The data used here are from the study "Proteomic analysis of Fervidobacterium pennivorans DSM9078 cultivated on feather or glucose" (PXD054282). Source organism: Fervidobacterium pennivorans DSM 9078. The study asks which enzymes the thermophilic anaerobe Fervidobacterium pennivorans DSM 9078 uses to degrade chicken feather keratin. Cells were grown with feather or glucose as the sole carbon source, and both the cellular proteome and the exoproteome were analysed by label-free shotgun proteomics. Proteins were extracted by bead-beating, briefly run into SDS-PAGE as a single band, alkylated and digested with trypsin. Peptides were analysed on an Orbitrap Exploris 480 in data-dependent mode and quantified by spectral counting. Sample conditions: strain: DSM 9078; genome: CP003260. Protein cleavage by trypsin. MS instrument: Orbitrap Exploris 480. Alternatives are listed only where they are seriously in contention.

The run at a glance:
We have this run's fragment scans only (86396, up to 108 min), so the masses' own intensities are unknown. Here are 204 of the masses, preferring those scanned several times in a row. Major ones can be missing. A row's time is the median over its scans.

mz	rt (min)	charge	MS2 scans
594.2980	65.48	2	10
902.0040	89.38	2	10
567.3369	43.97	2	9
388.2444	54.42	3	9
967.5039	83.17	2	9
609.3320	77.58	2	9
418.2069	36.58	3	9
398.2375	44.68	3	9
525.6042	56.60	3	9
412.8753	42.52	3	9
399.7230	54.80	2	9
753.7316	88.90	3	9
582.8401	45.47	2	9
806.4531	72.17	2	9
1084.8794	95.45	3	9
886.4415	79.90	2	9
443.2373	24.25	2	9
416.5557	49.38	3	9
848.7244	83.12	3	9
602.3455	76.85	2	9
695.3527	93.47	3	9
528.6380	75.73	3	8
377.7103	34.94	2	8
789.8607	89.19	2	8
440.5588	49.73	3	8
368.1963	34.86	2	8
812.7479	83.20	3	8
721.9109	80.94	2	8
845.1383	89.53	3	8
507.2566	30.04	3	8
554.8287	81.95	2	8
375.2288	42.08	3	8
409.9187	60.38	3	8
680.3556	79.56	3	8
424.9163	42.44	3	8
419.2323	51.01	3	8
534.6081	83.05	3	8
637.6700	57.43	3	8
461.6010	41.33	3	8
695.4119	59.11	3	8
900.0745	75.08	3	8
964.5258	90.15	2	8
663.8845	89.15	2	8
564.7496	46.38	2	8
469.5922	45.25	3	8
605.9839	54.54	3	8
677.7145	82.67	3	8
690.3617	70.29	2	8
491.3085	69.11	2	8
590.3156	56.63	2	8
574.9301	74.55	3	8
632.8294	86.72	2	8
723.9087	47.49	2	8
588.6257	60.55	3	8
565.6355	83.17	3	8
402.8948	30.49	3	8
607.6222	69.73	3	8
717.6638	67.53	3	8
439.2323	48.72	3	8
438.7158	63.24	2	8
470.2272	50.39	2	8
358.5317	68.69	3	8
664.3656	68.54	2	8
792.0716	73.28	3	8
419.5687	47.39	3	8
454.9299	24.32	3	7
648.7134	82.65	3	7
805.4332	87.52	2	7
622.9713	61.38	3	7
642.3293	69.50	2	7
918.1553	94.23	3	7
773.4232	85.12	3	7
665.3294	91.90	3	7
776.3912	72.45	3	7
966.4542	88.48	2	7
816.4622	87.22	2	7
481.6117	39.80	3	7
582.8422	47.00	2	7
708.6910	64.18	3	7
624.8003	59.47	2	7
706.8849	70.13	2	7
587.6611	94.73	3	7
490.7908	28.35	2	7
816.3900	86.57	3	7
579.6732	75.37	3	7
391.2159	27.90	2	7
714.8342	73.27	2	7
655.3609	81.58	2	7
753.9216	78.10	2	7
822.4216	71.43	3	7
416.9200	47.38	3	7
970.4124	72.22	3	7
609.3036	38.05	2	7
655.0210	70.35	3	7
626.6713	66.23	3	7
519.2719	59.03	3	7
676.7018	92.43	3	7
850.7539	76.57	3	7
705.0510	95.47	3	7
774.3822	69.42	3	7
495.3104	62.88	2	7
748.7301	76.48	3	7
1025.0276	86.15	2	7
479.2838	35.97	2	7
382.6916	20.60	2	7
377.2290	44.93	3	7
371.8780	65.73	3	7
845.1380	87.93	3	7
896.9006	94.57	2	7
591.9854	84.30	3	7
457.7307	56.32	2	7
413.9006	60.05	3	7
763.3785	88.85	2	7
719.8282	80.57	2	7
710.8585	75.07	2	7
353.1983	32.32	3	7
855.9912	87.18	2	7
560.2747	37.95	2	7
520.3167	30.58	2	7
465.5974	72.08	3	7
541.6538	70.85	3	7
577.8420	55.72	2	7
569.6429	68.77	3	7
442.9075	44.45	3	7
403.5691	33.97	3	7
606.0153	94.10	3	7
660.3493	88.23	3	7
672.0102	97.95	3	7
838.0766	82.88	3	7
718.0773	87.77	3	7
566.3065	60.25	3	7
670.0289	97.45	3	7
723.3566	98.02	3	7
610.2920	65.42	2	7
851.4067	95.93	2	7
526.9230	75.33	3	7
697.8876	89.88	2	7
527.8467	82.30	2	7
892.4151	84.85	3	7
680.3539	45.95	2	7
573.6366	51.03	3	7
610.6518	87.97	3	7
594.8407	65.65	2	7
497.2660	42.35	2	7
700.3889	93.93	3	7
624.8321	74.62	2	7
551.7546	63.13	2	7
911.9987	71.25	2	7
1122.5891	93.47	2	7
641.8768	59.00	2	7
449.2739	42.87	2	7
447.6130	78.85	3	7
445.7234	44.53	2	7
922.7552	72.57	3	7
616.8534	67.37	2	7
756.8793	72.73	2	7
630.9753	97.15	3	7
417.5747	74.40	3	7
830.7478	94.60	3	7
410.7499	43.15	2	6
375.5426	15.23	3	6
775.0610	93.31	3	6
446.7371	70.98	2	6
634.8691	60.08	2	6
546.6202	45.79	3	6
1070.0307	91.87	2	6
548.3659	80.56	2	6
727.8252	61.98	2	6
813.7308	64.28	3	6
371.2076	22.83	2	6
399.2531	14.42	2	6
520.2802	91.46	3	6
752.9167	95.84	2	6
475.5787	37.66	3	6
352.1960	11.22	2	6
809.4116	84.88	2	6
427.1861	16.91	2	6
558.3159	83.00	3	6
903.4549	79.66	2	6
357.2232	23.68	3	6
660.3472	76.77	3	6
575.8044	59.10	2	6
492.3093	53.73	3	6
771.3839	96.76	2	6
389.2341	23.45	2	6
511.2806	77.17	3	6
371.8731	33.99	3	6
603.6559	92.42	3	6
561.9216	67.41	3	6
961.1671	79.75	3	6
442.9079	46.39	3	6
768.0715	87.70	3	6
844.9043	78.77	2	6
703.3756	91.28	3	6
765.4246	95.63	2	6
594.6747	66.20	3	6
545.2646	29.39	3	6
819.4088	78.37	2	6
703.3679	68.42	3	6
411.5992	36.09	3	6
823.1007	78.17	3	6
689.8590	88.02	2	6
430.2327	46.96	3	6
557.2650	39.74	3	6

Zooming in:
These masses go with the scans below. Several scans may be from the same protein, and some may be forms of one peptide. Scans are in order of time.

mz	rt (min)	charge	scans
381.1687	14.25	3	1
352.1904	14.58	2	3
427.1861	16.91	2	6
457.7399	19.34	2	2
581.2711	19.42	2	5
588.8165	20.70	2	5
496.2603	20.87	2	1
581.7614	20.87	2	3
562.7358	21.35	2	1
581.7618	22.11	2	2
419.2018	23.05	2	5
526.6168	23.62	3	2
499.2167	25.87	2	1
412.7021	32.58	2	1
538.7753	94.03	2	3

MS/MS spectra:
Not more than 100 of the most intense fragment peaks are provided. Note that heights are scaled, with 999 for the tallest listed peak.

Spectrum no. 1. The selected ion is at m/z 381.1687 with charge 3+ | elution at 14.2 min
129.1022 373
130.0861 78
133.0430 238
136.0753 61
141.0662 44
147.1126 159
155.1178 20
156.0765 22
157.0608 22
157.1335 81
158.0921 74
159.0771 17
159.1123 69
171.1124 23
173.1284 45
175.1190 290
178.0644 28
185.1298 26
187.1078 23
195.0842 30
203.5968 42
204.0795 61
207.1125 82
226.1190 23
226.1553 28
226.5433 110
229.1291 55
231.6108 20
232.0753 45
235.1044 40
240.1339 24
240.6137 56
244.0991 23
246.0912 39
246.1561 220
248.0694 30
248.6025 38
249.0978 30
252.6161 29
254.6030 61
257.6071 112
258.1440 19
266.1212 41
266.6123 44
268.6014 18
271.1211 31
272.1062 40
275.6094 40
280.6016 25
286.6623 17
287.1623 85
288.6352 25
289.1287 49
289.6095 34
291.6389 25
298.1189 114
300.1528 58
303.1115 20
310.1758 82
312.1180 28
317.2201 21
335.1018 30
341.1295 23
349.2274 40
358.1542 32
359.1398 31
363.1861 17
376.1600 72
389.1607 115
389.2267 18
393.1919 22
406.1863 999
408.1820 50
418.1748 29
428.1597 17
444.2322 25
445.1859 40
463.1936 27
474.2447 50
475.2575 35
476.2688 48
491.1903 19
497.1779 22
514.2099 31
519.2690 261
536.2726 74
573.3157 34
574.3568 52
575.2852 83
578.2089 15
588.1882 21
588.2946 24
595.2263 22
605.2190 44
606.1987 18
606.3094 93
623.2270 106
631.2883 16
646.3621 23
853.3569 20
Rank 1: C(+57.02)KSC(+57.02)SLC(+57.02)AR, 98%
Identified fragments:
175.12	y(1)
246.16	y(2)
406.19	y(3)
203.60	y(3)++
519.27	y(4)
606.31	y(5)
853.36	y(7)
289.13	b(2)
376.16	b(3)
268.60	b(4)++
623.23	b(5)
312.12	b(5)++
158.09	y(1)-NH3
229.13	y(2)-NH3
389.16	y(3)-NH3
195.08	y(3)-NH3++
588.29	y(5)-H2O
418.17	y(7)-H2O++
271.12	b(2)-H2O
272.11	b(2)-NH3
358.15	b(3)-H2O
359.14	b(3)-NH3
605.22	b(5)-H2O
606.20	b(5)-NH3
303.11	b(5)-H2O++
133.04	a(1)
204.08	int(C(+57.02)A-CO)
232.08	int(C(+57.02)A)
248.07	int(SC(+57.02))
335.10	int(SC(+57.02)S)
463.19	int(KSC(+57.02)S)

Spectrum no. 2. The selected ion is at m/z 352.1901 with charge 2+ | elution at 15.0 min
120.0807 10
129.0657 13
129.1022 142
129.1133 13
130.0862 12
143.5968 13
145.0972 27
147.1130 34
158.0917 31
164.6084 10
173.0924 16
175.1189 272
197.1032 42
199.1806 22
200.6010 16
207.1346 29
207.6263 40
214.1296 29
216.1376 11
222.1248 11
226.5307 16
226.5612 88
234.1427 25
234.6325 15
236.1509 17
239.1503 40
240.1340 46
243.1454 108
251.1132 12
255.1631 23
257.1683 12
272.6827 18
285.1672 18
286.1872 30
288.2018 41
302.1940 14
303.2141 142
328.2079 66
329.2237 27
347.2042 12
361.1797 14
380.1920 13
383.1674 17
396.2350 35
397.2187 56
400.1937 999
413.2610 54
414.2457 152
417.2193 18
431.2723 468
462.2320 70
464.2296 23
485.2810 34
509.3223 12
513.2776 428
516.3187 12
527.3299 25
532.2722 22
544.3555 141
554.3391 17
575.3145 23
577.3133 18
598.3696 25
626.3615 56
Rank 1: GAITGER, 40%; something else, 60%
Identified fragments:
175.12	y(1)
361.18	y(3)
462.23	y(4)
575.31	y(5)
129.07	b(2)
158.09	y(1)-NH3
129.11	imm(R)

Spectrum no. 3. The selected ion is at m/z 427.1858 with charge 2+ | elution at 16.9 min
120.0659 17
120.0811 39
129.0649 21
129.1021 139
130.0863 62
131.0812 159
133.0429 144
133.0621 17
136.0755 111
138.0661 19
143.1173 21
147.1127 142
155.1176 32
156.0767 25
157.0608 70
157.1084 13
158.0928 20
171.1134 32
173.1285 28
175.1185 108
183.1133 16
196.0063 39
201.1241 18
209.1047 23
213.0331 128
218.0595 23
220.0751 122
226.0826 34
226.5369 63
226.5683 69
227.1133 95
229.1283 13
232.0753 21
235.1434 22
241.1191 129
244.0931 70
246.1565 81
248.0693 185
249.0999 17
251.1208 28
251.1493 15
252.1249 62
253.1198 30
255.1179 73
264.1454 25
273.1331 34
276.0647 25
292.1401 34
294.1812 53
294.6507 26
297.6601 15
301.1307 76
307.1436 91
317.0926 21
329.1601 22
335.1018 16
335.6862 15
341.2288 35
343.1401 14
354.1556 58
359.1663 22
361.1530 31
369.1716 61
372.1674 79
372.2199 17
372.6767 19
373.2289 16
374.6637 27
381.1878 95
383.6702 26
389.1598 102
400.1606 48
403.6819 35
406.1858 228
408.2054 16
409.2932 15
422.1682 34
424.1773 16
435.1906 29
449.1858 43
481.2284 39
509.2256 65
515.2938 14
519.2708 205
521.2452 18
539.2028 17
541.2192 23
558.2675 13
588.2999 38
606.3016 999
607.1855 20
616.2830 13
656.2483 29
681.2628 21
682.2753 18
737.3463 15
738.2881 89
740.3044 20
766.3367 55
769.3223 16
Compared with scan 1, the neutral mass is about 288.13 Da lighter. Recurring here: scan 1's y(1), y(2), y(3), y(4) and y(5). Moved by the same mass: scan 1's b(5) to 335.10 (b(3) here).
Rank 1: SC(+57.02)SLC(+57.02)AR, 99%
Identified fragments:
175.12	y(1)
246.16	y(2)
406.19	y(3)
519.27	y(4)
606.30	y(5)
766.34	y(6)
383.67	y(6)++
248.07	b(2)
335.10	b(3)
157.11	y(1)-H2O
158.09	y(1)-NH3
229.13	y(2)-NH3
389.16	y(3)-NH3
294.65	y(5)-H2O++
374.66	y(6)-H2O++
317.09	b(3)-H2O
220.08	a(2)
361.15	int(C(+57.02)SL)
133.04	imm(C(cam))

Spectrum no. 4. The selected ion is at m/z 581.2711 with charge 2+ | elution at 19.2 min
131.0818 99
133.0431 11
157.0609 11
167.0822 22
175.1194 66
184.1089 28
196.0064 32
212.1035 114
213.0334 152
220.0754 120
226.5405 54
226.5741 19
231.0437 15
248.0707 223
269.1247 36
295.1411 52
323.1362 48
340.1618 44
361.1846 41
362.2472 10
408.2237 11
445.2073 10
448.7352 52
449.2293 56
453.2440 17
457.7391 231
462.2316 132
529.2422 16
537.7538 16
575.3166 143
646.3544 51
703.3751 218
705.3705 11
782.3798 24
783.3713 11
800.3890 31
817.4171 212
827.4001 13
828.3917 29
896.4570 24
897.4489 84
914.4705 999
Rank 1: SC(+57.02)PNGAITGER, 99%
Identified fragments:
175.12	y(1)
361.18	y(3)
462.23	y(4)
575.32	y(5)
646.35	y(6)
703.38	y(7)
817.42	y(8)
914.47	y(9)
457.74	y(9)++
537.75	y(10)++
248.07	b(2)
445.21	y(4)-NH3
800.39	y(8)-NH3
896.46	y(9)-H2O
897.45	y(9)-NH3
448.74	y(9)-H2O++
449.23	y(9)-NH3++
529.24	y(10)-NH3++
220.08	a(2)
184.11	int(PN-CO)
212.10	int(PN)
269.12	int(PNG)
340.16	int(PNGA)
453.24	int(PNGAI)
133.04	imm(C(cam))

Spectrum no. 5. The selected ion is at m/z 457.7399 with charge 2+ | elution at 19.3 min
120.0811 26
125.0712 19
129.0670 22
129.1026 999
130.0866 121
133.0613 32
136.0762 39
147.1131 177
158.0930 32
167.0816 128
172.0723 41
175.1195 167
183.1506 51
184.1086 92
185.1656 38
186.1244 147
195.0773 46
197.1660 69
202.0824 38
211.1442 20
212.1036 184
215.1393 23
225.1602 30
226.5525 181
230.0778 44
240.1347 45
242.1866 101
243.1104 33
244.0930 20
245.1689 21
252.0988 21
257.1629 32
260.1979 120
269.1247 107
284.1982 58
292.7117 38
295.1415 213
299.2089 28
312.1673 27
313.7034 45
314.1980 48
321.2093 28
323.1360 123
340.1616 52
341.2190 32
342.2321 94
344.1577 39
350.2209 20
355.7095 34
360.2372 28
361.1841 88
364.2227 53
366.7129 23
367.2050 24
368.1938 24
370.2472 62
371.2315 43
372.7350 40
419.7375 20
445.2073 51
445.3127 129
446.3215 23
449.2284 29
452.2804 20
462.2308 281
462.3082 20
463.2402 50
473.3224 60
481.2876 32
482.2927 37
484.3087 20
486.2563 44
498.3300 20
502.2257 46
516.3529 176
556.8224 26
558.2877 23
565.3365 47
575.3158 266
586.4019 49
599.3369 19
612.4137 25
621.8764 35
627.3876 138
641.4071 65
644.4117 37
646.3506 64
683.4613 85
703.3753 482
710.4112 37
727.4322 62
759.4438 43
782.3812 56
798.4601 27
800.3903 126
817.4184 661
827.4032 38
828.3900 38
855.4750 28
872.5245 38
Compared with scan 4, this peptide measures about 247.06 Da lighter. Shared peaks include scan 4's y(1), y(3), y(4), y(5), y(6), y(7) and y(8).
Rank 1: PNGAITGER, 99%
Identified fragments:
175.12	y(1)
361.18	y(3)
462.23	y(4)
575.32	y(5)
646.35	y(6)
703.38	y(7)
817.42	y(8)
212.10	b(2)
269.12	b(3)
340.16	b(4)
158.09	y(1)-NH3
344.16	y(3)-NH3
445.21	y(4)-NH3
558.29	y(5)-NH3
800.39	y(8)-NH3
195.08	b(2)-NH3
252.10	b(3)-NH3
323.14	b(4)-NH3
184.11	a(2)
312.17	a(4)
449.23	p-NH3++
243.11	int(NGA)

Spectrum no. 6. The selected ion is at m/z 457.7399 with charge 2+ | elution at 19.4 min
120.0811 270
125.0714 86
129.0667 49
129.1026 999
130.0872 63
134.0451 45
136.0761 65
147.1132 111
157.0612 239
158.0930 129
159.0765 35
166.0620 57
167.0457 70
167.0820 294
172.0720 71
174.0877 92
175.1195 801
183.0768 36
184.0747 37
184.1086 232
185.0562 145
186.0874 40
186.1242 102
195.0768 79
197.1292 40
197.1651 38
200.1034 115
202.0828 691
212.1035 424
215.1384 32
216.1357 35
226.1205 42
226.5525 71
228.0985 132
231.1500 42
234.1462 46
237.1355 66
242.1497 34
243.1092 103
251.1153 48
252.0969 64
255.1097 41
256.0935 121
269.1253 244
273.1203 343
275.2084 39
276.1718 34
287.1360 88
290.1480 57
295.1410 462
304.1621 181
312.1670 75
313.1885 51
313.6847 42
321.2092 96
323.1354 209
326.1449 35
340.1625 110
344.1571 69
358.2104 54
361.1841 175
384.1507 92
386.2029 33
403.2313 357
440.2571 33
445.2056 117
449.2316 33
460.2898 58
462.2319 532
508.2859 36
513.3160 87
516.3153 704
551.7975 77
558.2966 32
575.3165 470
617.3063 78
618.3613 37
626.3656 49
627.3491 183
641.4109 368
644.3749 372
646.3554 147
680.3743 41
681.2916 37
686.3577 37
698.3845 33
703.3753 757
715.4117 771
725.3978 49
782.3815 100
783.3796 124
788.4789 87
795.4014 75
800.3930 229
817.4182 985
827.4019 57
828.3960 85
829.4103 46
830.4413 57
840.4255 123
Same precursor as scan 5 and at about the same time. Recurring here: scan 5's b(4), y(1), y(3), y(4), y(5), y(6), y(7) and y(8).
Rank 1: PNGAITGER, 99%
Identified fragments:
175.12	y(1)
304.16	y(2)
361.18	y(3)
462.23	y(4)
575.32	y(5)
646.36	y(6)
703.38	y(7)
817.42	y(8)
212.10	b(2)
269.13	b(3)
340.16	b(4)
158.09	y(1)-NH3
287.14	y(2)-NH3
344.16	y(3)-NH3
445.21	y(4)-NH3
800.39	y(8)-NH3
195.08	b(2)-NH3
251.12	b(3)-H2O
252.10	b(3)-NH3
323.14	b(4)-NH3
184.11	a(2)
312.17	a(4)
242.15	int(GAI)
243.11	int(NGA)

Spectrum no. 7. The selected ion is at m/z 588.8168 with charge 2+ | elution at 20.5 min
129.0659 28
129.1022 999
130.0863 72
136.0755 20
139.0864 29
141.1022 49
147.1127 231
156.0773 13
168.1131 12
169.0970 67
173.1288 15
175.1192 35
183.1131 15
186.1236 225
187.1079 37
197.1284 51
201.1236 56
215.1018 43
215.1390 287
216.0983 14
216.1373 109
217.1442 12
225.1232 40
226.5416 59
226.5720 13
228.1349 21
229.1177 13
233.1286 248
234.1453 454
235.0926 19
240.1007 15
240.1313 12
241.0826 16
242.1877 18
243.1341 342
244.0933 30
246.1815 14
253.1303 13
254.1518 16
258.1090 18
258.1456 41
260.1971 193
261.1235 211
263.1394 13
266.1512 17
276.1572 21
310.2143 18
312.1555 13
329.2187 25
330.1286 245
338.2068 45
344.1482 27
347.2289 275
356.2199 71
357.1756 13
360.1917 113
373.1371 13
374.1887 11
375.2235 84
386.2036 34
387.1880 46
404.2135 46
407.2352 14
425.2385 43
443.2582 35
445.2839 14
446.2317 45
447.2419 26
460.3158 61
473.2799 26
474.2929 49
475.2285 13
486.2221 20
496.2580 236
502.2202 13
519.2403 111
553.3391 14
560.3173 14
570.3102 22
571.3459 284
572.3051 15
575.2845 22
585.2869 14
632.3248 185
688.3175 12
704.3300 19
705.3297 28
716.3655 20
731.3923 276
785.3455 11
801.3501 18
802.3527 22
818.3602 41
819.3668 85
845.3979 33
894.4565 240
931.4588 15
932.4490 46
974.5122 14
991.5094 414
Rank 1: GKPYVIDQEK, 99%
Identified fragments:
147.11	y(1)
276.16	y(2)
404.21	y(3)
519.24	y(4)
632.32	y(5)
731.39	y(6)
894.46	y(7)
991.51	y(8)
496.26	y(8)++
186.12	b(2)
129.10	y(1)-H2O
130.09	y(1)-NH3
258.15	y(2)-H2O
386.20	y(3)-H2O
387.19	y(3)-NH3
168.11	b(2)-H2O
169.10	b(2)-NH3
266.15	b(3)-NH3
357.18	int(IDQ)
360.19	int(PYV)
373.14	int(DQE)
486.22	int(IDQE)
716.37	int(PYVIDQ)
136.08	imm(Y)

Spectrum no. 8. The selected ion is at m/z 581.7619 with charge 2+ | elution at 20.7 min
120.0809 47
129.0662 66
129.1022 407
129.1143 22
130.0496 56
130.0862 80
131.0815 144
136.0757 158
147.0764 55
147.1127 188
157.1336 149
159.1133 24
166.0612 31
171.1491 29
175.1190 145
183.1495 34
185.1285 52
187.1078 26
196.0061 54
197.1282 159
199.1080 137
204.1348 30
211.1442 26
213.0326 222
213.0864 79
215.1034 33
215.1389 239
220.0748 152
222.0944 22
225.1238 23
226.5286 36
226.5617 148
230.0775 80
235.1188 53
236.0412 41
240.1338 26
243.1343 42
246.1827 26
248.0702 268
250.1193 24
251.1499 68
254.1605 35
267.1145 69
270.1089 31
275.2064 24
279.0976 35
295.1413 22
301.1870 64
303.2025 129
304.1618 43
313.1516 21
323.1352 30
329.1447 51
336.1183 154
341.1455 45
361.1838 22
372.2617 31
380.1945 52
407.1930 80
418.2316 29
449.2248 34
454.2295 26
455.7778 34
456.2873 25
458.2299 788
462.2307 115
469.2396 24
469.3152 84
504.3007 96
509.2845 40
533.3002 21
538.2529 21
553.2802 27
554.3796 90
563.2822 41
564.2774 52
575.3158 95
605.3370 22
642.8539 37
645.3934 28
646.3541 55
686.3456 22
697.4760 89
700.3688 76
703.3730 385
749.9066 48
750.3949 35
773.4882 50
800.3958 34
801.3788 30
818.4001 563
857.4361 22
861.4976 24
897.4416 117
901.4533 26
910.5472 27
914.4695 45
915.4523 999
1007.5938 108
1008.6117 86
Relative to scan 4, the neutral mass is about 0.98 Da heavier. Recurring here: scan 4's b(2), y(1), y(3), y(4), y(5), y(6) and y(7). Moved by the same mass, divided by the ion's charge: that scan's y(8) to 818.40, y(9) to 915.45, y(9)++ to 458.23.
Rank 1: SC(+57.02)PN(+0.98)GAITGER, 99%
Identified fragments:
175.12	y(1)
304.16	y(2)
361.18	y(3)
462.23	y(4)
575.32	y(5)
646.35	y(6)
703.37	y(7)
818.40	y(8)
915.45	y(9)
458.23	y(9)++
248.07	b(2)
686.35	y(7)-NH3
800.40	y(8)-H2O
801.38	y(8)-NH3
897.44	y(9)-H2O
449.22	y(9)-H2O++
220.07	a(2)
129.07	int(GA)
157.13	int(AI-CO)
185.13	int(AI)
197.13	int(IT-H2O)
213.09	int(PN(+0.98))
215.14	int(IT)
270.11	int(PN(+0.98)G)
341.15	int(PN(+0.98)GA)
454.23	int(PN(+0.98)GAI)
129.11	imm(R)

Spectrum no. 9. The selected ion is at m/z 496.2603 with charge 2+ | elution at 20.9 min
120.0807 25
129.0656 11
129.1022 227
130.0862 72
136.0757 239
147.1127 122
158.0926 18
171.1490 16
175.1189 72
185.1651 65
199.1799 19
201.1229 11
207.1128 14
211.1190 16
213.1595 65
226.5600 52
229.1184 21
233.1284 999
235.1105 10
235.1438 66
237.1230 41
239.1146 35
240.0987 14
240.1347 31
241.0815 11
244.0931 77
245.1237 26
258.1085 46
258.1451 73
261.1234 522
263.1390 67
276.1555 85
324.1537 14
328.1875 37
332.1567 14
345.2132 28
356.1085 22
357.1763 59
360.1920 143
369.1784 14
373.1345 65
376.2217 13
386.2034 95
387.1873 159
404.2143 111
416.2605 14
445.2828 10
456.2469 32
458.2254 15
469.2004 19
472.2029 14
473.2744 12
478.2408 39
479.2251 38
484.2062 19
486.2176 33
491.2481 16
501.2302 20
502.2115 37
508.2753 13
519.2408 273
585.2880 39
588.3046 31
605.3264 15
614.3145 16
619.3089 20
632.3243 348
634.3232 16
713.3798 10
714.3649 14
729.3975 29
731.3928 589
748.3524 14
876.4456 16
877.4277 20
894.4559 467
Compared with scan 7, this peptide measures about 185.11 Da lighter. Shared peaks include scan 7's y(1), y(2), y(3), y(4), y(5), y(6) and y(7).
Rank 1: PYVIDQEK, 99%
Identified fragments:
147.11	y(1)
276.16	y(2)
404.21	y(3)
519.24	y(4)
632.32	y(5)
731.39	y(6)
894.46	y(7)
261.12	b(2)
360.19	b(3)
473.27	b(4)
588.30	b(5)
129.10	y(1)-H2O
130.09	y(1)-NH3
258.15	y(2)-H2O
386.20	y(3)-H2O
387.19	y(3)-NH3
501.23	y(4)-H2O
502.21	y(4)-NH3
614.31	y(5)-H2O
713.38	y(6)-H2O
714.36	y(6)-NH3
876.45	y(7)-H2O
877.43	y(7)-NH3
233.13	a(2)
445.28	a(4)
185.17	int(VI-CO)
201.12	int(ID-CO)
213.16	int(VI)
229.12	int(ID)
235.14	int(YV-CO)
240.10	int(QE-H2O)
244.09	int(DQ)
258.11	int(QE)
263.14	int(YV)
328.19	int(VID)
357.18	int(IDQ)
373.13	int(DQE)
376.22	int(YVI)
456.25	int(VIDQ)
486.22	int(IDQE)
491.25	int(YVID)
136.08	imm(Y)

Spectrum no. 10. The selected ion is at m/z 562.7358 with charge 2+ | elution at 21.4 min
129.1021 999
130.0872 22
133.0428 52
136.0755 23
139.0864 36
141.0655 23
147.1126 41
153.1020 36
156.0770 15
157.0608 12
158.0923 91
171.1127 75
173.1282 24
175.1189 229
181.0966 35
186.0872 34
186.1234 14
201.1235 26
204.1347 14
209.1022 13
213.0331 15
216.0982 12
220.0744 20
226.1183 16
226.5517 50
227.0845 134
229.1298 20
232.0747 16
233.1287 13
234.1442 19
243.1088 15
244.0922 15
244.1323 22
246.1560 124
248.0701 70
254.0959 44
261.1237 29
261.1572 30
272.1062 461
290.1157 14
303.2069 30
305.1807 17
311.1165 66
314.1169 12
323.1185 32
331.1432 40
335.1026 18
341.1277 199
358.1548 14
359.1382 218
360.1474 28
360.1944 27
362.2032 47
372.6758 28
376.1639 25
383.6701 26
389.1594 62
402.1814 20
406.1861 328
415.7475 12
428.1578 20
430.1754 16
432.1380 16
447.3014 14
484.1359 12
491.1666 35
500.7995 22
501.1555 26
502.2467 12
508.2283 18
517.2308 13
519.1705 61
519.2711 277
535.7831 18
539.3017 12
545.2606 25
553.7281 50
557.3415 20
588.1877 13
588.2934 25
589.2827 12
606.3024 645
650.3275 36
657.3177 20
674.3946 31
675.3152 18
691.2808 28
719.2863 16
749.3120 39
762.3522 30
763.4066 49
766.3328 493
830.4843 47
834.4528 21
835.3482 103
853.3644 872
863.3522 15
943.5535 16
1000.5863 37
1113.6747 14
Compared with scan 1, the neutral mass is about 17.03 Da lighter. The peaks in common include that scan's y(1), y(2), y(3), y(4), y(5) and y(7). Shifted by that mass: scan 1's b(2) to 272.11, b(3) to 359.14.
Rank 1: C(+39.99)KSC(+57.02)SLC(+57.02)AR, 75%; something else, 25%
Identified fragments:
175.12	y(1)
246.16	y(2)
406.19	y(3)
519.27	y(4)
606.30	y(5)
766.33	y(6)
383.67	y(6)++
853.36	y(7)
272.11	b(2)
359.14	b(3)
519.17	b(4)
719.29	b(6)
360.15	b(6)++
158.09	y(1)-NH3
229.13	y(2)-NH3
389.16	y(3)-NH3
502.25	y(4)-NH3
588.29	y(5)-H2O
749.31	y(6)-NH3
835.35	y(7)-H2O
254.10	b(2)-H2O
341.13	b(3)-H2O
501.16	b(4)-H2O
588.19	b(5)-H2O
331.14	a(3)
553.73	p-H2O++
173.13	int(SL-CO)
201.12	int(SL)
220.07	int(SC(+57.02)-CO)
232.07	int(C(+57.02)A)
248.07	int(SC(+57.02))
335.10	int(SC(+57.02)S)
358.15	int(KSC(+57.02)-H2O)
376.16	int(KSC(+57.02))
133.04	imm(C(cam))

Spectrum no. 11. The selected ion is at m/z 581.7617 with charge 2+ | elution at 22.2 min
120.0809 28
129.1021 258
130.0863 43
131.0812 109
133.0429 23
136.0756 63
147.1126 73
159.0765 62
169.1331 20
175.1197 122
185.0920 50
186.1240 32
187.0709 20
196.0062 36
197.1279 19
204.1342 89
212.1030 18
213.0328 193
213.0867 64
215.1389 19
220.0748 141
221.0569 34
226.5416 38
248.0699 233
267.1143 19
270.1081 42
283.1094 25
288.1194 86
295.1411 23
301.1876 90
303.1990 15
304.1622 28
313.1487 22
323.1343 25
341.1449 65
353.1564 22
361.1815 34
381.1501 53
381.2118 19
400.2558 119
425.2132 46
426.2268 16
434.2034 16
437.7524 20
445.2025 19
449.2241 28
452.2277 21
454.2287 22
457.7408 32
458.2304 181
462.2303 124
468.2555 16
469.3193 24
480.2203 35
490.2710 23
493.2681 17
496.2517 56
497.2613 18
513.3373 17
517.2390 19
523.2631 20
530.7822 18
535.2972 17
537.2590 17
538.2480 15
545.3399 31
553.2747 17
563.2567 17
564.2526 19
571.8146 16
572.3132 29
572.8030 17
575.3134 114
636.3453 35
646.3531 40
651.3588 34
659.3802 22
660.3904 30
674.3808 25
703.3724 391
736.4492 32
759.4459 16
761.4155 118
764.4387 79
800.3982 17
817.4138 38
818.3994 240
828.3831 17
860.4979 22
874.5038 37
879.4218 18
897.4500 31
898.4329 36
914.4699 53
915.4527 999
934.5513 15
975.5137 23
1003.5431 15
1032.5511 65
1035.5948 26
The same precursor as scan 8, but 2 min later. Recurring here: scan 8's y(3), y(4), y(5), y(6), y(7), y(8), y(9) and y(9)++.
Rank 1: SC(+57.02)PN(+0.98)GAITGER, 99%
Identified fragments:
175.12	y(1)
304.16	y(2)
361.18	y(3)
462.23	y(4)
575.31	y(5)
646.35	y(6)
703.37	y(7)
818.40	y(8)
915.45	y(9)
458.23	y(9)++
538.25	y(10)++
248.07	b(2)
445.20	y(4)-NH3
800.40	y(8)-H2O
897.45	y(9)-H2O
898.43	y(9)-NH3
449.22	y(9)-H2O++
220.07	a(2)
131.08	int(TG-CO)
159.08	int(TG)
185.09	int(PN(+0.98)-CO)
187.07	int(GE)
197.13	int(IT-H2O)
213.09	int(PN(+0.98))
215.14	int(IT)
270.11	int(PN(+0.98)G)
288.12	int(TGE)
341.14	int(PN(+0.98)GA)
454.23	int(PN(+0.98)GAI)
133.04	imm(C(cam))

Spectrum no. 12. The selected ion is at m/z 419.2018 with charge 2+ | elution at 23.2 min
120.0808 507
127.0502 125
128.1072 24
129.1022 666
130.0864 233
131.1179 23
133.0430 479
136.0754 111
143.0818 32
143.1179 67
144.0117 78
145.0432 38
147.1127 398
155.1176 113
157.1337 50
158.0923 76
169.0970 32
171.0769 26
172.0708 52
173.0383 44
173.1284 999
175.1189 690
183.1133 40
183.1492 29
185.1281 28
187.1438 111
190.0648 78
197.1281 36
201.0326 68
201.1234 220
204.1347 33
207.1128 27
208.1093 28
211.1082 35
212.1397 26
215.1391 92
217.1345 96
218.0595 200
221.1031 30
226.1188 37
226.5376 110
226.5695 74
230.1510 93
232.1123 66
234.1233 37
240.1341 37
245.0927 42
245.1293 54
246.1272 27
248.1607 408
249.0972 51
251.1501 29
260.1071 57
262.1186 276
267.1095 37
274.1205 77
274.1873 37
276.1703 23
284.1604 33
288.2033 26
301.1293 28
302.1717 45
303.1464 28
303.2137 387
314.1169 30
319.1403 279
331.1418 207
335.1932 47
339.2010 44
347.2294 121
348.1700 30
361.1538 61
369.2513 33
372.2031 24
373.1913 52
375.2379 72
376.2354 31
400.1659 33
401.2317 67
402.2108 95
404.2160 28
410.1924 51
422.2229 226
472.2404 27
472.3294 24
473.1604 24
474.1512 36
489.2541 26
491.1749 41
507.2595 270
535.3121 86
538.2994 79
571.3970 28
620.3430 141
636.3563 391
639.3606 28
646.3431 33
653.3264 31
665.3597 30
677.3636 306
Rank 1: C(+57.02)GLC(+57.02)VTK, 99%
Identified fragments:
147.11	y(1)
248.16	y(2)
347.23	y(3)
507.26	y(4)
620.34	y(5)
677.36	y(6)
218.06	b(2)
331.14	b(3)
491.17	b(4)
129.10	y(1)-H2O
130.09	y(1)-NH3
230.15	y(2)-H2O
489.25	y(4)-H2O
245.13	y(4)-H2O++
473.16	b(4)-H2O
133.04	a(1)
190.06	a(2)
303.15	a(3)
410.19	p-H2O++
361.15	int(C(+57.02)VT)
373.19	int(LC(+57.02)V)

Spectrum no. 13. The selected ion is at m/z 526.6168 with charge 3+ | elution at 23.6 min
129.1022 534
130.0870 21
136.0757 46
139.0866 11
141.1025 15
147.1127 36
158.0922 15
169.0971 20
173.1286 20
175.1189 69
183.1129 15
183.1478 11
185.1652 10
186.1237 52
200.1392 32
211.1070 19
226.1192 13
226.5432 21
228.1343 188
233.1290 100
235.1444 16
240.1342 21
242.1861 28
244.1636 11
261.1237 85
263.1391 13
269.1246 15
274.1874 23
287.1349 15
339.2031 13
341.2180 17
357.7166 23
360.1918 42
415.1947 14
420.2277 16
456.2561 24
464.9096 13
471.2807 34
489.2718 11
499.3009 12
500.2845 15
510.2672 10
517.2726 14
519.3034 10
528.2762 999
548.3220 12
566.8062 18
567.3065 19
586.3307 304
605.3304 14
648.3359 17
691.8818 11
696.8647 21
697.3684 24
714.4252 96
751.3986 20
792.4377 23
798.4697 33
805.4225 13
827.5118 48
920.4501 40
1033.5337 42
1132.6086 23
Compared with scan 7, the neutral mass is about 401.21 Da heavier. Shared peaks include scan 7's b(2) and y(1). Moved by the same mass, divided by the ion's charge: scan 7's y(3) to 805.42 (y(6) here), y(4) to 920.45 (y(7) here), y(5) to 1033.53 (y(8) here), y(6) to 1132.61 (y(9) here), y(8)++ to 696.86 (y(11)++ here).
Rank 1: GKPYVIDQEKC(+57.02)IK, 99%
Identified fragments:
147.11	y(1)
420.23	y(3)
548.32	y(4)
805.42	y(6)
920.45	y(7)
1033.53	y(8)
517.27	y(8)++
1132.61	y(9)
566.81	y(9)++
648.34	y(10)++
696.86	y(11)++
464.91	y(11)+++
186.12	b(2)
129.10	y(1)-H2O
130.09	y(1)-NH3
242.19	y(2)-H2O
169.10	b(2)-NH3
528.28	b(5)-NH3
360.19	int(PYV)
136.08	imm(Y)
567.31	y(9)++ M+1
697.37	y(11)++ M+1

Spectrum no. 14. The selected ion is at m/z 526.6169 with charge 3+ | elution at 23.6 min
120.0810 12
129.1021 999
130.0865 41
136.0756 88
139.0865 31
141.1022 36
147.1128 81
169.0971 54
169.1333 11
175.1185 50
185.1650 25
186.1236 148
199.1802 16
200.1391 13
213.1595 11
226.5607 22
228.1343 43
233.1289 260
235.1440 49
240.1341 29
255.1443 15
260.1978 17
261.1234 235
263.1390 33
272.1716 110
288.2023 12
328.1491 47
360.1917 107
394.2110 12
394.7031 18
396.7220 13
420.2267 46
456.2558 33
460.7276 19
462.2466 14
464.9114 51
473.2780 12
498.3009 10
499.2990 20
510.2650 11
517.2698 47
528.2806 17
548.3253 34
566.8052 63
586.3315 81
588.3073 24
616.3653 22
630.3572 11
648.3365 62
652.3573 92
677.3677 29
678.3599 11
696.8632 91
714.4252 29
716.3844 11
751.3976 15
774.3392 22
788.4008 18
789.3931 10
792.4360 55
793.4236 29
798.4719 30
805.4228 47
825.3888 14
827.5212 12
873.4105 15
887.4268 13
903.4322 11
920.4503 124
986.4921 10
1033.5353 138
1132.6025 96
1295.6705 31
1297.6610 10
Same precursor as scan 13 and at about the same time. The peaks in common include scan 13's y(7), y(8), y(8)++, y(9), y(9)++, y(10)++, y(11)++ and y(11)+++.
Rank 1: GKPYVIDQEKC(+57.02)IK, 99%
Identified fragments:
147.11	y(1)
260.20	y(2)
420.23	y(3)
548.33	y(4)
677.37	y(5)
805.42	y(6)
920.45	y(7)
460.73	y(7)++
1033.54	y(8)
517.27	y(8)++
1132.60	y(9)
566.81	y(9)++
1295.67	y(10)
648.34	y(10)++
696.86	y(11)++
464.91	y(11)+++
186.12	b(2)
129.10	y(1)-H2O
130.09	y(1)-NH3
788.40	y(6)-NH3
394.21	y(6)-H2O++
394.70	y(6)-NH3++
903.43	y(7)-NH3
169.10	b(2)-NH3
528.28	b(5)-NH3
360.19	int(PYV)
473.28	int(PYVI)
136.08	imm(Y)

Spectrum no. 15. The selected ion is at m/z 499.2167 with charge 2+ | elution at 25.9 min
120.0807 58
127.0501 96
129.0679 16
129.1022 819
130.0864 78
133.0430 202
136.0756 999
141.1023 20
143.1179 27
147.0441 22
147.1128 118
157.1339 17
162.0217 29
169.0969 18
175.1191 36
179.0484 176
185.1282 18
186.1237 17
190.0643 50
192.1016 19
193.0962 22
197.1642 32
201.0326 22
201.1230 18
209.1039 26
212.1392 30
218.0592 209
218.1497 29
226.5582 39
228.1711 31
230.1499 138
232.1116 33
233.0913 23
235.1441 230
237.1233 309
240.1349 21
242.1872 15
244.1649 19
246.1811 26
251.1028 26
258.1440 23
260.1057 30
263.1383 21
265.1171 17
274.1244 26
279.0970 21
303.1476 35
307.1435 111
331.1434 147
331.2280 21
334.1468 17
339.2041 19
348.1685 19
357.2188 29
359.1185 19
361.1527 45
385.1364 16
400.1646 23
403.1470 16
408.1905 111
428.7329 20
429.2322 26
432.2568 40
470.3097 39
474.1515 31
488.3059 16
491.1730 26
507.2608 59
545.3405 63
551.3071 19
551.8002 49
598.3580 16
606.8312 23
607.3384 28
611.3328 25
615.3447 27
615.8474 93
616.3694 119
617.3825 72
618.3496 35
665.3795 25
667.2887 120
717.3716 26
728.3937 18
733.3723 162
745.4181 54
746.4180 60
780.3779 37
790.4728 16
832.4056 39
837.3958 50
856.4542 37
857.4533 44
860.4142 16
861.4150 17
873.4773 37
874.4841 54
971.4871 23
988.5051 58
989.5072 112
Against scan 12, the neutral mass is about 160.03 Da heavier. Recurring here: scan 12's b(2), b(3) and b(4). Moved by the same mass: that scan's y(1) to 307.14 (y(2) here), y(2) to 408.19 (y(3) here), y(3) to 507.26 (y(4) here), y(4) to 667.29 (y(5) here), y(5) to 780.38 (y(6) here).
Rank 1: C(+57.02)GLC(+57.02)VTKC(+57.02), 99%
Identified fragments:
179.05	y(1)
307.14	y(2)
408.19	y(3)
507.26	y(4)
667.29	y(5)
334.15	y(5)++
780.38	y(6)
837.40	y(7)
218.06	b(2)
331.14	b(3)
491.17	b(4)
133.04	a(1)
190.06	a(2)
303.15	a(3)
361.15	int(C(+57.02)VT)

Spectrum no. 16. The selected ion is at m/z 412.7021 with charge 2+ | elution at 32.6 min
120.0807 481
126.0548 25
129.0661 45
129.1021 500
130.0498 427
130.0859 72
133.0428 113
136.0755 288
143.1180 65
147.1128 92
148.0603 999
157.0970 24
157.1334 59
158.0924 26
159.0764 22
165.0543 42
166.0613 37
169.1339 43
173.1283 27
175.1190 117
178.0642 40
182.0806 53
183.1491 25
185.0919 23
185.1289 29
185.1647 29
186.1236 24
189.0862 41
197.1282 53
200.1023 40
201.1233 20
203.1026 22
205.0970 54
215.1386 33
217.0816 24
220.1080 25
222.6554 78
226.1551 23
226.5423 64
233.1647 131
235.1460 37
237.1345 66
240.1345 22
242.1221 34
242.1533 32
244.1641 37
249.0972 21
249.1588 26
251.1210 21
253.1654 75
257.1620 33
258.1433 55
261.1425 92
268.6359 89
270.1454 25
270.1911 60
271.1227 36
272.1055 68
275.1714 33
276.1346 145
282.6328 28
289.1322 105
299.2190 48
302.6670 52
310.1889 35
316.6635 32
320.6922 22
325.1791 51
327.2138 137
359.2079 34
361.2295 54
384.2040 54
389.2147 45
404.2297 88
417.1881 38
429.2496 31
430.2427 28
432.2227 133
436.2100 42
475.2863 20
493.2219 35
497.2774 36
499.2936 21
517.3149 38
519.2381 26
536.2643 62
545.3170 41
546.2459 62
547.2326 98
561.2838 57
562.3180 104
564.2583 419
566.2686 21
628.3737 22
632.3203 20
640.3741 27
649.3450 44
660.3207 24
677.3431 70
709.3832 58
Rank 1: C(+57.02)KFGAIE, 90%
Identified fragments:
148.06	y(1)
261.14	y(2)
289.13	b(2)
493.22	b(4)
564.26	b(5)
282.63	b(5)++
677.34	b(6)
130.05	y(1)-H2O
271.12	b(2)-H2O
272.11	b(2)-NH3
546.25	b(5)-H2O
547.23	b(5)-NH3
660.32	b(6)-NH3
133.04	a(1)
536.26	a(5)
649.35	a(6)
129.07	int(GA)
157.13	int(AI-CO)
185.13	int(AI)
205.10	int(FG)
276.13	int(FGA)
389.21	int(FGAI)
404.23	int(KFGA)
120.08	imm(F)

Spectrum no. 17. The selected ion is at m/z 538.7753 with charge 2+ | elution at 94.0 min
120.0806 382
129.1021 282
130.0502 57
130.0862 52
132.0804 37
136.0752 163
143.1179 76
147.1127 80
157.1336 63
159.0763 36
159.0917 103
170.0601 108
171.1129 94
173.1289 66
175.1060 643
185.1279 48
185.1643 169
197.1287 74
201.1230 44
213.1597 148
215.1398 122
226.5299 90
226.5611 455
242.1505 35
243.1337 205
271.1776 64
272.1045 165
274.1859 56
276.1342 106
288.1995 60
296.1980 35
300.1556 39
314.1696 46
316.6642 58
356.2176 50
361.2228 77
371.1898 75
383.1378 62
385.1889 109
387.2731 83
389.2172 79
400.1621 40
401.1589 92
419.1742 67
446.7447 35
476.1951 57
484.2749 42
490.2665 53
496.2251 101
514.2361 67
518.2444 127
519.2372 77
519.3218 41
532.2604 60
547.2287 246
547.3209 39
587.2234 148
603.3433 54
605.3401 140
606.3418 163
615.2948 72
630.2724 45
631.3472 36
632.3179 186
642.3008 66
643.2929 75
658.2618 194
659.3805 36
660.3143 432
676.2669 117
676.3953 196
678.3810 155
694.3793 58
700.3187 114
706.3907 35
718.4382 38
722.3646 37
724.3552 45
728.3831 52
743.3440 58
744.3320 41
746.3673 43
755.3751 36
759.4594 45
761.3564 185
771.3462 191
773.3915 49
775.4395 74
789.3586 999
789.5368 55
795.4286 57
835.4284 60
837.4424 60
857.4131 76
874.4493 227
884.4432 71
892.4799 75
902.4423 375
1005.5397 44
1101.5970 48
Rank 1: C(+39.99)KFGAIELVG, 75%; something else, 25%
Identified fragments:
175.11	y(2)
272.10	b(2)
419.17	b(3)
476.20	b(4)
547.23	b(5)
660.31	b(6)
789.36	b(7)
902.44	b(8)
401.16	b(3)-H2O
642.30	b(6)-H2O
643.29	b(6)-NH3
771.35	b(7)-H2O
519.24	a(5)
632.32	a(6)
874.45	a(8)
242.15	int(GAI)
276.13	int(FGA)
314.17	int(AIE)
356.22	int(IEL)
371.19	int(GAIE)
389.22	int(FGAI)
120.08	imm(F)

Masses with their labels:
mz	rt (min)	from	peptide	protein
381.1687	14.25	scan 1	C(+57.02)KSC(+57.02)SLC(+57.02)AR	NADH:ubiquinone oxidoreductase, NADH-binding (51 kD) subunit (H9UBT2)
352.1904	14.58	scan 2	GAITGER (only a guess)	NADH:ubiquinone oxidoreductase, NADH-binding (51 kD) subunit (H9UBT2), if the peptide is right
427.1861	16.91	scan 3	SC(+57.02)SLC(+57.02)AR	NADH:ubiquinone oxidoreductase, NADH-binding (51 kD) subunit (H9UBT2)
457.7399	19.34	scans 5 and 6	PNGAITGER	NADH:ubiquinone oxidoreductase, NADH-binding (51 kD) subunit (H9UBT2)
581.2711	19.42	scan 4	SC(+57.02)PNGAITGER	NADH:ubiquinone oxidoreductase, NADH-binding (51 kD) subunit (H9UBT2)
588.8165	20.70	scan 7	GKPYVIDQEK	NADH:ubiquinone oxidoreductase, NADH-binding (51 kD) subunit (H9UBT2)
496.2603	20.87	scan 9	PYVIDQEK	NADH:ubiquinone oxidoreductase, NADH-binding (51 kD) subunit (H9UBT2)
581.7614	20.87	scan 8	SC(+57.02)PN(+0.98)GAITGER	NADH:ubiquinone oxidoreductase, NADH-binding (51 kD) subunit (H9UBT2)
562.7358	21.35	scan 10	C(+39.99)KSC(+57.02)SLC(+57.02)AR (uncertain)	NADH:ubiquinone oxidoreductase, NADH-binding (51 kD) subunit (H9UBT2), if the peptide is right
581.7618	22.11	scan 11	SC(+57.02)PN(+0.98)GAITGER	NADH:ubiquinone oxidoreductase, NADH-binding (51 kD) subunit (H9UBT2)
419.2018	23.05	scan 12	C(+57.02)GLC(+57.02)VTK	NADH:ubiquinone oxidoreductase, NADH-binding (51 kD) subunit (H9UBT2)
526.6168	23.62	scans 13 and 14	GKPYVIDQEKC(+57.02)IK	NADH:ubiquinone oxidoreductase, NADH-binding (51 kD) subunit (H9UBT2)
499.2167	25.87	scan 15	C(+57.02)GLC(+57.02)VTKC(+57.02)	NADH:ubiquinone oxidoreductase, NADH-binding (51 kD) subunit (H9UBT2)
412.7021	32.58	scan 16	C(+57.02)KFGAIE	NADH:ubiquinone oxidoreductase, NADH-binding (51 kD) subunit (H9UBT2)
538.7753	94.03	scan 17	C(+39.99)KFGAIELVG (uncertain)	NADH:ubiquinone oxidoreductase, NADH-binding (51 kD) subunit (H9UBT2), if the peptide is right

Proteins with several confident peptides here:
- Scans 1, 3, 4, 5, 6, 7, 8, 9, 11, 12, 13, 14, 15 and 16: 10 peptides of NADH:ubiquinone oxidoreductase, NADH-binding (51 kD) subunit (Ferpe_0861, H9UBT2). These scans cover residues 585-631 of its 634 residues. Scans 2, 10 and 17 may belong here too.